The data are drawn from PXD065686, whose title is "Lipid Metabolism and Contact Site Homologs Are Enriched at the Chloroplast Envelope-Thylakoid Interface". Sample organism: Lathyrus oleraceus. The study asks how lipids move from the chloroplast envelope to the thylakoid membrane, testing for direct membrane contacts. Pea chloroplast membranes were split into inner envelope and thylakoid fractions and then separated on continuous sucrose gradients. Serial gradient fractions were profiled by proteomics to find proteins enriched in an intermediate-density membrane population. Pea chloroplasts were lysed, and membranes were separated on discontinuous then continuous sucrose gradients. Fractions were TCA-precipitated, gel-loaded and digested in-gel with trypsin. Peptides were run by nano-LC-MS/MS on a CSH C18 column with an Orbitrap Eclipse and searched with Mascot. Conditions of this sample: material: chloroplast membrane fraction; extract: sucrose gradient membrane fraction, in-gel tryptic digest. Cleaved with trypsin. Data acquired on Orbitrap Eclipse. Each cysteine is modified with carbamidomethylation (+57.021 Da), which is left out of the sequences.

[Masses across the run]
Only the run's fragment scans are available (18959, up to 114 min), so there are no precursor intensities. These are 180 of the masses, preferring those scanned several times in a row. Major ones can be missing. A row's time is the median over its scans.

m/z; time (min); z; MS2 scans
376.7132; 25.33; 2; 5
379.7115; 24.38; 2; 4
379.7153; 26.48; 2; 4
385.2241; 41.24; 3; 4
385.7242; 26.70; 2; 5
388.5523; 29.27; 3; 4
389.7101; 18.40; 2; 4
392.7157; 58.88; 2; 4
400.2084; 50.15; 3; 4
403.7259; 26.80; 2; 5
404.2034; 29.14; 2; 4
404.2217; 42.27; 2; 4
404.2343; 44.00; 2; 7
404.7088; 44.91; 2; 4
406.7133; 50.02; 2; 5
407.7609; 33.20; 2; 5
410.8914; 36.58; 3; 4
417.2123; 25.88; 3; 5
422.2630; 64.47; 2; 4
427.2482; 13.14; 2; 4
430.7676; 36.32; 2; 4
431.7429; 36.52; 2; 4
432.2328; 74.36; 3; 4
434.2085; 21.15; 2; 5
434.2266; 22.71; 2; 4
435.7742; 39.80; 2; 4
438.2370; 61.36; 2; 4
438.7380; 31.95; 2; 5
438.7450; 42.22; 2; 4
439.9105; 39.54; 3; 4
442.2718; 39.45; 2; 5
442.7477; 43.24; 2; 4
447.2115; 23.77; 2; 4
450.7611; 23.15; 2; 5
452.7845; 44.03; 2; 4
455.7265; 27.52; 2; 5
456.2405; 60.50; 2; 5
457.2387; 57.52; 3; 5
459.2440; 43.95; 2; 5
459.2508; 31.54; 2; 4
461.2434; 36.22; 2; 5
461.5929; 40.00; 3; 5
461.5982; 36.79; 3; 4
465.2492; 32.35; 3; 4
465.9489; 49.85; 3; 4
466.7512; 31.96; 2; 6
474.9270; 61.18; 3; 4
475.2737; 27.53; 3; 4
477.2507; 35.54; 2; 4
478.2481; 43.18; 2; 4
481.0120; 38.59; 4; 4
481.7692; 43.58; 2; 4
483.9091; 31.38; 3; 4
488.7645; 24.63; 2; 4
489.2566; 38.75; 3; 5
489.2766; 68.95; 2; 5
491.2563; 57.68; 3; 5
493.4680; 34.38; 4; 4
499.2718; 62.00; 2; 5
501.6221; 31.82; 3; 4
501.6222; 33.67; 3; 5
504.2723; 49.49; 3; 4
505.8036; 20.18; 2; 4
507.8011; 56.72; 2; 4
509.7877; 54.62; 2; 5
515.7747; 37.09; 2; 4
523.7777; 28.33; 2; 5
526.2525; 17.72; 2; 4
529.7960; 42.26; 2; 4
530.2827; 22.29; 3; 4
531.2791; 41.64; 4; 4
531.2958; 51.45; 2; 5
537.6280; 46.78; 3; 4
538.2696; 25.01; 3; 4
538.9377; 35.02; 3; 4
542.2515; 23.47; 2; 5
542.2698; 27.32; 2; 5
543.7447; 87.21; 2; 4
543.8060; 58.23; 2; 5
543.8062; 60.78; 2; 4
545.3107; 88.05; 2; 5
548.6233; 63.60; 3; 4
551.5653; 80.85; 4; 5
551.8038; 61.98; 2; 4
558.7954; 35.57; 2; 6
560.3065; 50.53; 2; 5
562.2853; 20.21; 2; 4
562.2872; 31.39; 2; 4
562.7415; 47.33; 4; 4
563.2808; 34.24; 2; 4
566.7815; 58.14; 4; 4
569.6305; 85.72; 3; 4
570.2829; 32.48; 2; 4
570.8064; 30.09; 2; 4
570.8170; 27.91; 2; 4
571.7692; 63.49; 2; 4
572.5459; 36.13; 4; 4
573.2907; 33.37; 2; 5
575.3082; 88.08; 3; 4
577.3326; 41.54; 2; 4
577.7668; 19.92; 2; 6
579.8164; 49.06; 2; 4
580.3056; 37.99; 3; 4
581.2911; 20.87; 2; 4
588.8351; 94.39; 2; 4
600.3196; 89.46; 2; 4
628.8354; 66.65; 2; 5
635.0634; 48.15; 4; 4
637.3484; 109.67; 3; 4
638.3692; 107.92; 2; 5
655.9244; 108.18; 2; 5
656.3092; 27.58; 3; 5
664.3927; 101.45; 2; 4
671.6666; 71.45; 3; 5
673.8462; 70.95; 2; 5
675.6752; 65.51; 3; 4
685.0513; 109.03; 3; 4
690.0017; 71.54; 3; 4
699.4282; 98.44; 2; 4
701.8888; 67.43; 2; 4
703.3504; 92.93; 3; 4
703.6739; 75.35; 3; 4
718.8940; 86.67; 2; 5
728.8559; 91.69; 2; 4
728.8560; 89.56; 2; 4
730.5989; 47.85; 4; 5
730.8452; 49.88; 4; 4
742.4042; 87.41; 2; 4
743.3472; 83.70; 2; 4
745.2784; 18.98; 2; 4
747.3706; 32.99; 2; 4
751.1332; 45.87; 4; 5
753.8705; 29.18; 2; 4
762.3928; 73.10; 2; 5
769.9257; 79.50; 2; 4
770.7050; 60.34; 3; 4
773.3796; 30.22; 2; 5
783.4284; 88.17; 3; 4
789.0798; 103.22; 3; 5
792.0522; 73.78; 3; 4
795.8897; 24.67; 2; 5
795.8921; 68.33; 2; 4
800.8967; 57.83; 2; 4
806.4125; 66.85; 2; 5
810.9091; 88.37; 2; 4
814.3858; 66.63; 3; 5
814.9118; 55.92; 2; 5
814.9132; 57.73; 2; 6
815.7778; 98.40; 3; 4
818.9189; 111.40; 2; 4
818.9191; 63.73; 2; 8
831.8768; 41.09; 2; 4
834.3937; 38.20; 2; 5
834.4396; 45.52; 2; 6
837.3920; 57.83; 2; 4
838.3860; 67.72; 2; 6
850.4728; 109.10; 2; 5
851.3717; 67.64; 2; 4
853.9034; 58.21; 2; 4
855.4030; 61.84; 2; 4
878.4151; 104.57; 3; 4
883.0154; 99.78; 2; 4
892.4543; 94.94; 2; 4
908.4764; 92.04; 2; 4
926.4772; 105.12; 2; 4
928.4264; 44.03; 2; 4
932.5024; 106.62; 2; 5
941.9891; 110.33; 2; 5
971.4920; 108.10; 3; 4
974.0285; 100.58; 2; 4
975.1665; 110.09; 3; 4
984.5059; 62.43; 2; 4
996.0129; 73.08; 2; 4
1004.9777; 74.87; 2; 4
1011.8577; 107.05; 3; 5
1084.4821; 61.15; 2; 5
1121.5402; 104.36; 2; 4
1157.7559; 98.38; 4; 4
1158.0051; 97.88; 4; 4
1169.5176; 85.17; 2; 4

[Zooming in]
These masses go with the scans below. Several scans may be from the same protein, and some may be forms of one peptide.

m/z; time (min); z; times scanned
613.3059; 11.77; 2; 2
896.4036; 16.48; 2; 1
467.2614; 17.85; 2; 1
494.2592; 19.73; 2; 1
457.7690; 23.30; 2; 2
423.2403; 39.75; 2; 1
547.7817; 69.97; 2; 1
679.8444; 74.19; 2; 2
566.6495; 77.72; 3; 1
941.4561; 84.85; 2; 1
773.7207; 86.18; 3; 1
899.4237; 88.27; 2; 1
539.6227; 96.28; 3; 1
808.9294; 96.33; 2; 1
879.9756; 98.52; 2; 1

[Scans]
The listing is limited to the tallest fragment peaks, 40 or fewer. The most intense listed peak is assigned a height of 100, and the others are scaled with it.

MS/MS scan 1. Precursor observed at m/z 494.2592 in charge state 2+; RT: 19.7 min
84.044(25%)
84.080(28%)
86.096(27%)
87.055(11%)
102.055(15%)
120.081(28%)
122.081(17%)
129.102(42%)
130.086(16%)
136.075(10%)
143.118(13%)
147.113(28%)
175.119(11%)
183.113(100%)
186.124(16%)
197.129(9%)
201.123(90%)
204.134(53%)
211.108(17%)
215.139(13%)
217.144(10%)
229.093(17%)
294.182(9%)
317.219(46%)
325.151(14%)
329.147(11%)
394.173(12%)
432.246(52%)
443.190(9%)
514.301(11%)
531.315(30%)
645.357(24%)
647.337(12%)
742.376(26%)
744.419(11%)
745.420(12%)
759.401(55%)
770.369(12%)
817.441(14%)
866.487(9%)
Peptide call: EVNNVDLGK
Match probability: 0.99
From: DNA topoisomerase (KIW84_060918, A0A9D5A3F8)
Interpreted peaks: 84.044 immonium E-H2O, 84.080 immonium K-NH3, 86.096 immonium L/I, 87.055 immonium N, 102.055 a1, 129.102 y1-H2O, 130.086 y1-NH3, 147.113 y1, 186.124 y2-H2O, 201.123 a2, 204.134 y2, 211.108 b2-H2O, 229.093 int(NN), 317.219 y3, 325.151 b3-H2O, 329.147 int(NVD), 432.246 y4, 443.190 int(NNVD), 531.315 y5, 645.357 y6, 742.376 y7-NH3, 759.401 y7

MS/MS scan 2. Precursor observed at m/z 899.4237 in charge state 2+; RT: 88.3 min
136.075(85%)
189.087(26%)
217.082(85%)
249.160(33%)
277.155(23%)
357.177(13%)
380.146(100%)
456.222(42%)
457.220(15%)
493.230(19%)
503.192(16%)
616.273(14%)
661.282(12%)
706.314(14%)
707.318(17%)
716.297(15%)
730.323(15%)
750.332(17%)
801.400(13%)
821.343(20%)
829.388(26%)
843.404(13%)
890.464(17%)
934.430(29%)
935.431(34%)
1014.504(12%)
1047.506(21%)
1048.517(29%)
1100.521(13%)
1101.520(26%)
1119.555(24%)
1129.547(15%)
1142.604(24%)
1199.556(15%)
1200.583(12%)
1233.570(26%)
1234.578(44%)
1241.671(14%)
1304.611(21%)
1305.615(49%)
Peptide call: SEYLADAIIDSYHNVS with an M+1 precursor
Match probability: 0.99
From: Aspartate aminotransferase (KIW84_060753, A0A9D4W2A0)
Interpreted peaks: 136.075 immonium Y, 189.087 a2, 217.082 b2, 249.160 int(YL-CO), 277.155 int(YL), 380.146 b3, 456.222 y4, 493.230 b4, 503.192 int(DSYH), 661.282 b6-H2O, 706.314 y6, 707.318 y6 13C, 750.332 b7, 821.343 y7, 934.430 y8, 935.431 y8 13C, 1047.506 y9, 1048.517 y9 13C, 1101.520 y10-NH3, 1233.570 y11, 1234.578 y11 13C, 1304.611 y12, 1305.615 y12 13C

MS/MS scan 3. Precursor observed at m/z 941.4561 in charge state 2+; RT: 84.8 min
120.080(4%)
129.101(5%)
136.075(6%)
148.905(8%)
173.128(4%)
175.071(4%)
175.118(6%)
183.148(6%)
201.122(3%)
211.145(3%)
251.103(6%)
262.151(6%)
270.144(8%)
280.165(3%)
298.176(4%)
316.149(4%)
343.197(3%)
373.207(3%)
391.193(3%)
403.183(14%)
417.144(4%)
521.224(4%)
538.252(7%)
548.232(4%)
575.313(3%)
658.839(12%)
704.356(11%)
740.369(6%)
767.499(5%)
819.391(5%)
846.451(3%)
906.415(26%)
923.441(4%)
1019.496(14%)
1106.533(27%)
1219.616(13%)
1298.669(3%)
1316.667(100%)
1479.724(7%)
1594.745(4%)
Peptide call: SSLDYPLSISDEALESR
Match probability: 0.99
From: Serotonin N-acetyltransferase 2 (KIW84_022726, A0A9D5B5N8)
Interpreted peaks: 136.075 immonium Y, 173.128 int(SL-CO), 175.071 b2, 175.118 y1, 183.148 int(PL-CO), 201.122 int(SL), 211.145 int(PL), 262.151 y2, 270.144 b3-H2O, 280.165 int(PLS-H2O), 298.176 int(PLS), 316.149 int(SLD), 391.193 y3, 403.183 b4, 548.232 b5-H2O, 575.313 y5, 658.839 y12++, 704.356 y6, 740.369 y13++, 819.391 y7, 906.415 y8, 1019.496 y9, 1106.533 y10, 1219.616 y11, 1298.669 y12-H2O, 1316.667 y12, 1479.724 y13, 1594.745 y14

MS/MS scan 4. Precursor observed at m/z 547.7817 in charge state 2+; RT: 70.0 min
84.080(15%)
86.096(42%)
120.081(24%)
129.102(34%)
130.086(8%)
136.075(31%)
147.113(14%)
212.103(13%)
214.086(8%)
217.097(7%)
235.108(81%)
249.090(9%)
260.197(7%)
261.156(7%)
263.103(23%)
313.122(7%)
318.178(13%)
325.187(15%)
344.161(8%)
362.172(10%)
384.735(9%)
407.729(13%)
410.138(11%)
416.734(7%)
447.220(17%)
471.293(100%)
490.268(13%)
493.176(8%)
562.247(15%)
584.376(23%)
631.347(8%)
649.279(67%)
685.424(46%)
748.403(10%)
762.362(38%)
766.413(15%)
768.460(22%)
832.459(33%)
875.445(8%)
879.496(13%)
Peptide call: not identified
Some peaks fit a peptide that may have been co-isolated: YKLPYTLLSDEGNK, 3+, precursor 547.62. Ions: 147.113 y1, 261.156 y2, 318.178 y3, 447.220 y4, 562.247 y5, 649.279 y6, 762.362 y7, 766.413 b6, 875.445 y8, 879.496 b7

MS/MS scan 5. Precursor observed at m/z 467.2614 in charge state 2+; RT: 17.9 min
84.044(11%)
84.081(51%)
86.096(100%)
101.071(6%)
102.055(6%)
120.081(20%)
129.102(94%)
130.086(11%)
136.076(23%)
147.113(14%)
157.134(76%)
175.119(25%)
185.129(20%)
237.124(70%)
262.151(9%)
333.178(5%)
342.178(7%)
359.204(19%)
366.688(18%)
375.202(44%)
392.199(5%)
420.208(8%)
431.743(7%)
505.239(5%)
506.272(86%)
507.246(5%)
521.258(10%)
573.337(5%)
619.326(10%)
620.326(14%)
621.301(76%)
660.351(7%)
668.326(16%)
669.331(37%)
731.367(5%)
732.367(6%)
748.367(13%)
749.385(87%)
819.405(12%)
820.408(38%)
Peptide call: AIKDFPSR
Match probability: 0.99
From: Uncharacterized protein (KIW84_063855, A0A9D4WAY4)
Interpreted peaks: 84.081 immonium K-NH3, 86.096 immonium L/I, 120.081 immonium F, 157.134 a2, 175.119 y1, 185.129 b2, 262.151 y2, 342.178 y3-NH3, 359.204 y3, 366.688 y6-NH3++, 375.202 y6++, 431.743 y7++, 506.272 y4, 621.301 y5, 732.367 y6-NH3

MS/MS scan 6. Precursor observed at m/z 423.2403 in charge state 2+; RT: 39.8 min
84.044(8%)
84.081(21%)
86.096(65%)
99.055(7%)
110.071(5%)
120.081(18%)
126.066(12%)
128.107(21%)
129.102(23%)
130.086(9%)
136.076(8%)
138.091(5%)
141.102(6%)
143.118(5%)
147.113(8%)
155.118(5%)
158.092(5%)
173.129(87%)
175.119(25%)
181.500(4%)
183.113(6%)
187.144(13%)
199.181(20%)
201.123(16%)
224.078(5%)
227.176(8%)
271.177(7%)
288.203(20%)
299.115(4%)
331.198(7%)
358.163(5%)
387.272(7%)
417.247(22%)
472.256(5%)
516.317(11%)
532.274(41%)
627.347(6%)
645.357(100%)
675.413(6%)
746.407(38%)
Peptide call: VTEVELR
Match probability: 0.85
Alternative assignments: SLLDELR (confidence 0.10)
More than one sequence is compatible with the scan.
From: Coiled-coil domain-containing protein (KIW84_050018, A0A9D5ABG0)
Interpreted peaks, assuming the first: 84.044 immonium E-H2O, 86.096 immonium L/I, 158.092 y1-NH3, 173.129 a2, 175.119 y1, 183.113 b2-H2O, 201.123 b2, 271.177 y2-NH3, 288.203 y2, 358.163 int(EVE), 417.247 y3, 516.317 y4, 627.347 y5-H2O, 645.357 y5, 746.407 y6

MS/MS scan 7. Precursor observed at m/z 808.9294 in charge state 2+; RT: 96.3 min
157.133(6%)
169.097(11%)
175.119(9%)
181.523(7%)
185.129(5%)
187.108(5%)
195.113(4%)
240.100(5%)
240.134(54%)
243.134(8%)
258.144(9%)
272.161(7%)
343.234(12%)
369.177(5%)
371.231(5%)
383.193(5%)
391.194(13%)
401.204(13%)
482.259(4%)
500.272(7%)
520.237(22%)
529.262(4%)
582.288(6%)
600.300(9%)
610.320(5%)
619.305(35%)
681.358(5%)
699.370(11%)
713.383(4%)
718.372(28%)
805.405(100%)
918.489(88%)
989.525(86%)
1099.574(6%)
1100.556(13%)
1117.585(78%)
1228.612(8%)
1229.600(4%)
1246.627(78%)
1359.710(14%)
Peptide call: VSALEQALSVVESER
Match probability: 0.99
From: Uncharacterized protein (KIW84_063855, A0A9D4WAY4)
Interpreted peaks: 157.133 int(AL-CO), 169.097 b2-H2O, 175.119 y1, 185.129 int(AL), 187.108 b2, 240.134 b3-H2O, 243.134 int(LE), 258.144 b3, 272.161 int(SAL), 343.234 a4, 371.231 b4, 391.194 y3, 401.204 int(SALE), 482.259 b5-H2O, 500.272 b5, 520.237 y4, 610.320 b6-H2O, 619.305 y5, 681.358 b7-H2O, 699.370 b7, 718.372 y6, 805.405 y7, 918.489 y8, 989.525 y9, 1099.574 y10-H2O, 1100.556 y10-NH3, 1117.585 y10, 1228.612 y11-H2O, 1229.600 y11-NH3, 1246.627 y11, 1359.710 y12

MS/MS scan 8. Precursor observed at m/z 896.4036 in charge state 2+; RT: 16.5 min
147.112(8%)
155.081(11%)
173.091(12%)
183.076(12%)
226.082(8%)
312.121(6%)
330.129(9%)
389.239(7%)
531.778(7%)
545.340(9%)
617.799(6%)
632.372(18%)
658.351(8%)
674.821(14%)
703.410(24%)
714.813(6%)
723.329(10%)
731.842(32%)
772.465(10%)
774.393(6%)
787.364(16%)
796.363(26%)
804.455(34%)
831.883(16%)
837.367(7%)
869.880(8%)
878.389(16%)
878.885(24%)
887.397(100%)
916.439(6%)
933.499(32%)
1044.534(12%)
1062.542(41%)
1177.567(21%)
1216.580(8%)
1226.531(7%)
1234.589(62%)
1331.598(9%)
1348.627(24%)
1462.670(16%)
Peptide call: EAENNGDEETASRLEK
Match probability: 0.99
From: Uncharacterized protein (KIW84_030279, A0A9D5AZ73)
Interpreted peaks: 147.112 y1, 173.091 a2, 183.076 b2-H2O, 312.121 b3-H2O, 330.129 b3, 389.239 y3, 531.778 y9++, 545.340 y4, 617.799 y11++, 632.372 y5, 674.821 y12++, 703.410 y6, 723.329 y13-NH3++, 731.842 y13++, 787.364 y14-H2O++, 796.363 y14++, 804.455 y7, 831.883 y15++, 887.397 precursor-H2O++, 933.499 y8, 1044.534 y9-H2O, 1062.542 y9, 1177.567 y10, 1216.580 y11-H2O, 1234.589 y11, 1331.598 y12-NH3, 1348.627 y12, 1462.670 y13

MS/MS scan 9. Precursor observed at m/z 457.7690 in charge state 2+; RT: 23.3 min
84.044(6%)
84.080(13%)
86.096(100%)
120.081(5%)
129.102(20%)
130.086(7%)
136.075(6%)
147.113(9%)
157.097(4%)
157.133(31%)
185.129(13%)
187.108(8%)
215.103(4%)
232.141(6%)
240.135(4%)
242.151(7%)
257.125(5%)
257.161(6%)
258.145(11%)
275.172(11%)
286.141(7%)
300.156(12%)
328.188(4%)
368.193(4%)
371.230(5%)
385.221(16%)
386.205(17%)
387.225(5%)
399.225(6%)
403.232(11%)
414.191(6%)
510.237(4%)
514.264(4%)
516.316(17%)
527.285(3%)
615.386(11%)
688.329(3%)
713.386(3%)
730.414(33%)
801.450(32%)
Peptide call: IADVIQQK
Match probability: 0.99
From: Aspartate aminotransferase (KIW84_060753, A0A9D4W2A0)
Interpreted peaks: 84.044 immonium Q-NH3, 84.080 immonium K-NH3, 86.096 immonium L/I, 129.102 y1-H2O, 130.086 y1-NH3, 147.113 y1, 157.133 a2, 185.129 b2, 187.108 int(DV-CO), 215.103 int(DV), 242.151 int(IQ), 257.125 int(QQ), 257.161 y2-H2O, 258.145 y2-NH3, 275.172 y2, 286.141 int(ADV), 300.156 b3, 328.188 int(DVI), 371.230 a4, 385.221 y3-H2O, 386.205 y3-NH3, 399.225 b4, 403.232 y3, 516.316 y4, 615.386 y5, 713.386 y6-NH3, 730.414 y6, 801.450 y7

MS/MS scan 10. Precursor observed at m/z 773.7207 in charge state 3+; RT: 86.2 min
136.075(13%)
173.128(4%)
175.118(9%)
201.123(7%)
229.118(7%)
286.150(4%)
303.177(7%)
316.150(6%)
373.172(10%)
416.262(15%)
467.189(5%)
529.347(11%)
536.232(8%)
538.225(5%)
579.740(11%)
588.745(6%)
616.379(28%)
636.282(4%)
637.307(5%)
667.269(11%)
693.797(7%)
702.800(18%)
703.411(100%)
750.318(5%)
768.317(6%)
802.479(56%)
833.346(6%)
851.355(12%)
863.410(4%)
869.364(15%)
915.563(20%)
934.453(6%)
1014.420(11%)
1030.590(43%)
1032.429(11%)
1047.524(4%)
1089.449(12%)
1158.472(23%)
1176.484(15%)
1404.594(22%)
Peptide call: AEEHAETTYGSIDLVSSIIQR
Match probability: 0.99
From: Ribosome-binding factor psrp1 (KIW84_052247, A0A9D4WRL9)
Interpreted peaks: 136.075 immonium Y, 173.128 int(SI-CO), 175.118 y1, 201.123 int(SI), 229.118 int(ID), 286.150 y2-NH3, 303.177 y2, 316.150 int(SID), 373.172 int(GSID), 416.262 y3, 467.189 b4, 529.347 y4, 538.225 b5, 579.740 b11-H2O++, 588.745 b11++, 616.379 y5, 636.282 b12-H2O++, 667.269 b6, 693.797 b13-H2O++, 702.800 b13++, 703.411 y6, 768.317 b7, 802.479 y7, 851.355 b8-H2O, 869.364 b8, 915.563 y8, 1014.420 b9-H2O, 1030.590 y9, 1032.429 b9, 1089.449 b10, 1158.472 b11-H2O, 1176.484 b11, 1404.594 b13

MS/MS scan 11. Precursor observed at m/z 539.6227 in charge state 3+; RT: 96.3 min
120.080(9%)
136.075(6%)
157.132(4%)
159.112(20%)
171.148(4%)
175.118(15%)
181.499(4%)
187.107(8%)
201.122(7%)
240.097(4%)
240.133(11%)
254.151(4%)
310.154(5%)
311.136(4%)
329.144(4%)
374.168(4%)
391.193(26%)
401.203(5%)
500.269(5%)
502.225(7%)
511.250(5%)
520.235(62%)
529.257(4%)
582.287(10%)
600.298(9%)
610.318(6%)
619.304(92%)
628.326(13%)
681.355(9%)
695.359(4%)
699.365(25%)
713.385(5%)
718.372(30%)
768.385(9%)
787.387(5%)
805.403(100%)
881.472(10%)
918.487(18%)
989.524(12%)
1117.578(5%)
Same neutral mass as scan 7, at another charge and at about the same time. Shared peaks include that scan's y3, y4, y5, y6, y7, y8, y9 and y10.
Peptide call: VSALEQALSVVESER
Match probability: 0.99
From: Uncharacterized protein (KIW84_063855, A0A9D4WAY4)
Interpreted peaks: 159.112 a2, 175.118 y1, 187.107 b2, 201.122 int(LS), 240.133 b3-H2O, 310.154 y5++, 311.136 int(EQA-H2O), 329.144 int(EQA), 374.168 y3-NH3, 391.193 y3, 401.203 int(SALE), 500.269 b5, 502.225 y4-H2O, 520.235 y4, 610.318 b6-H2O, 619.304 y5, 628.326 b6, 681.355 b7-H2O, 699.365 b7, 718.372 y6, 787.387 y7-H2O, 805.403 y7, 881.472 b9-H2O, 918.487 y8, 989.524 y9, 1117.578 y10

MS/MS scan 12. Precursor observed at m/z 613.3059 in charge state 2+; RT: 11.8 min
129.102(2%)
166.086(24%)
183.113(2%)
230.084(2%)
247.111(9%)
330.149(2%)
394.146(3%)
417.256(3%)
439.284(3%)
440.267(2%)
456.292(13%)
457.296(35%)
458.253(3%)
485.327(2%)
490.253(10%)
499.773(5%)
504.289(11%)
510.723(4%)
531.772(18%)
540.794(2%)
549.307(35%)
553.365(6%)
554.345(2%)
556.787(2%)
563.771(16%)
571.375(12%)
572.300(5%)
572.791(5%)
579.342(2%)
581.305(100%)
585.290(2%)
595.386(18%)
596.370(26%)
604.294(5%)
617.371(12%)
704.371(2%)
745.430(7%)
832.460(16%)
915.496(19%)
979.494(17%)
Peptide call: VM[Oxidation]M[Oxidation]SQLSNRK
Match probability: 0.99
From: Uncharacterized protein (KIW84_030279, A0A9D5AZ73)
Interpreted peaks: 129.102 y1-H2O, 183.113 b2-CH4SO, 247.111 b2, 330.149 b3-CH4SO, 394.146 b3, 417.256 y3, 458.253 y8-CH4SO++, 490.253 y8++, 504.289 y4, 531.772 y9-CH4SO++, 563.771 y9++, 581.305 precursor-CH4SO++, 604.294 precursor-H2O++, 617.371 y5, 745.430 y6, 832.460 y7, 915.496 y8-CH4SO, 979.494 y8

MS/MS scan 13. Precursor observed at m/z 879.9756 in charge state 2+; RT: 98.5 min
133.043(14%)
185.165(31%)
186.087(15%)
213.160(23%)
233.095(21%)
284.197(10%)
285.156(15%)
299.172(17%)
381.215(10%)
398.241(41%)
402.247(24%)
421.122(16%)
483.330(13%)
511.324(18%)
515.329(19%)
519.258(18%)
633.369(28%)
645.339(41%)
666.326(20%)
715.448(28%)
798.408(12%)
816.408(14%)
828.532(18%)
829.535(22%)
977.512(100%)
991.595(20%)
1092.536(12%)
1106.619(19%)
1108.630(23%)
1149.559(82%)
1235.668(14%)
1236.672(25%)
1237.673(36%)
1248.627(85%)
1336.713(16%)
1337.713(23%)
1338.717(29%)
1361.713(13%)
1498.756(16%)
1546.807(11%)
Peptide call: IVANIVGDPTLFGEWK
Match probability: 0.99
From: Aspartate aminotransferase (KIW84_060753, A0A9D4W2A0)
Interpreted peaks: 185.165 a2, 186.087 int(AN), 213.160 b2, 284.197 b3, 285.156 int(VAN), 299.172 int(ANI), 381.215 b4-NH3, 398.241 b4, 483.330 a5, 511.324 b5, 519.258 y4, 666.326 y5, 977.512 y8, 1092.536 y9, 1149.559 y10, 1248.627 y11, 1361.713 y12

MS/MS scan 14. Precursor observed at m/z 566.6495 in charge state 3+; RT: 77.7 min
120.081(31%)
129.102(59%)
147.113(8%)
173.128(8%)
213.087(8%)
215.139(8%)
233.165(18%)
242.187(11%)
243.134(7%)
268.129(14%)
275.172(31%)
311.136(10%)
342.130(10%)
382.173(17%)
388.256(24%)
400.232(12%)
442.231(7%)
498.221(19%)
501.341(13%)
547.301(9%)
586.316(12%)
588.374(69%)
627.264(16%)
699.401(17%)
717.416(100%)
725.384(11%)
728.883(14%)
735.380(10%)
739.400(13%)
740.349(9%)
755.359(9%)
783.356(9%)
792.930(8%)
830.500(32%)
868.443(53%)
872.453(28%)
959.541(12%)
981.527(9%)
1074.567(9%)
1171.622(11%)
Peptide call: IKPTSPDELESLLGAK
Match probability: 0.99
From: Glycine cleavage system H protein, mitochondrial (GDCSH, P16048)
Interpreted peaks: 129.102 y1-H2O, 147.113 y1, 213.087 int(PD), 215.139 int(EL-CO), 242.187 b2, 243.134 int(EL), 275.172 y3, 342.130 int(PDE), 388.256 y4, 498.221 int(PTSPD), 501.341 y5, 586.316 y11++, 588.374 y6, 627.264 int(PTSPDE), 699.401 y7-H2O, 717.416 y7, 728.883 y14++, 739.400 b7, 792.930 y15++, 830.500 y8, 868.443 b8, 959.541 y9, 981.527 b9, 1074.567 y10, 1171.622 y11

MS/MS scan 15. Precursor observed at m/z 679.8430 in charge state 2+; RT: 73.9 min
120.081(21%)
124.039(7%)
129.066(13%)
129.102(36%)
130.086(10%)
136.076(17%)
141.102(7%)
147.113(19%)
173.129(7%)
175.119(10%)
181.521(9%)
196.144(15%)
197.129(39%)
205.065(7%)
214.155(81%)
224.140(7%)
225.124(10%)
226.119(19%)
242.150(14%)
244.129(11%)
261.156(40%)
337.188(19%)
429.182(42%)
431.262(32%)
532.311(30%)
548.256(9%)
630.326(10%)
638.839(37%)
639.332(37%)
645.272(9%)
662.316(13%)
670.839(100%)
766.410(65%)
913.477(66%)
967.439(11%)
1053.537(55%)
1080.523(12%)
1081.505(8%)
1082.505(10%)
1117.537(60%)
Peptide call: QIGM[Oxidation]FSFTGLNK
Match probability: 0.99
From: Aspartate aminotransferase (KIW84_060753, A0A9D4W2A0)
Interpreted peaks: 120.081 immonium F, 129.102 y1-H2O, 130.086 y1-NH3, 147.113 y1, 205.065 int(GM[Oxidation]), 214.155 a2, 224.140 b2-H2O, 225.124 b2-NH3, 242.150 b2, 244.129 y2-NH3, 261.156 y2, 429.182 b4-NH3, 431.262 y4, 532.311 y5, 670.839 precursor-H2O++, 766.410 y7, 913.477 y8, 967.439 b9-H2O, 1053.537 y10-CH4SO, 1080.523 b10-H2O, 1081.505 b10-NH3, 1082.505 b10-NH3 13C, 1117.537 y10

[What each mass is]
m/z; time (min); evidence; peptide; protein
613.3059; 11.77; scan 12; VM[Oxidation]M[Oxidation]SQLSNRK; Uncharacterized protein (A0A9D5AZ73)
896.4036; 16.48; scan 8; EAENNGDEETASRLEK; Uncharacterized protein (A0A9D5AZ73)
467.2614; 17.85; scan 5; AIKDFPSR; Uncharacterized protein (A0A9D4WAY4)
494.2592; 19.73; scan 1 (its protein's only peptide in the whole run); EVNNVDLGK; DNA topoisomerase (A0A9D5A3F8) (rests on one peptide)
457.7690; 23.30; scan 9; IADVIQQK; Aspartate aminotransferase (A0A9D4W2A0)
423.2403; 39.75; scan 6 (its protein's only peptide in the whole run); VTEVELR; Coiled-coil domain-containing protein (A0A9D5ABG0) (rests on one peptide)
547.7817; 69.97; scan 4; unknown; -
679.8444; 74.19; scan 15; QIGM[Oxidation]FSFTGLNK; Aspartate aminotransferase (A0A9D4W2A0)
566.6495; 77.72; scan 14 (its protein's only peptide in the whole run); IKPTSPDELESLLGAK; GDCSH (rests on one peptide)
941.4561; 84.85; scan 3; SSLDYPLSISDEALESR; Serotonin N-acetyltransferase 2 (A0A9D5B5N8)
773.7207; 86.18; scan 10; AEEHAETTYGSIDLVSSIIQR; Ribosome-binding factor psrp1 (A0A9D4WRL9)
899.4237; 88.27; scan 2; SEYLADAIIDSYHNVS with an M+1 precursor; Aspartate aminotransferase (A0A9D4W2A0)
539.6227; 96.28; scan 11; VSALEQALSVVESER; Uncharacterized protein (A0A9D4WAY4)
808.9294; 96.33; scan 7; VSALEQALSVVESER; Uncharacterized protein (A0A9D4WAY4)
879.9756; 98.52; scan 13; IVANIVGDPTLFGEWK; Aspartate aminotransferase (A0A9D4W2A0)

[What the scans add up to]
- Scans 2, 9, 13 and 15: 4 peptides of Aspartate aminotransferase (KIW84_060753, A0A9D4W2A0). These scans cover residues 251-258, 348-363, 400-411 and 441-456 of its 456 residues.
- Scans 5, 7 and 11: 2 peptides of Uncharacterized protein (KIW84_063855, A0A9D4WAY4). These scans cover residues 191-198 and 235-249 of its 257 residues.
- Scans 8 and 12: 2 peptides of Uncharacterized protein (KIW84_030279, A0A9D5AZ73). These scans cover residues 153-168 and 173-182 of its 347 residues.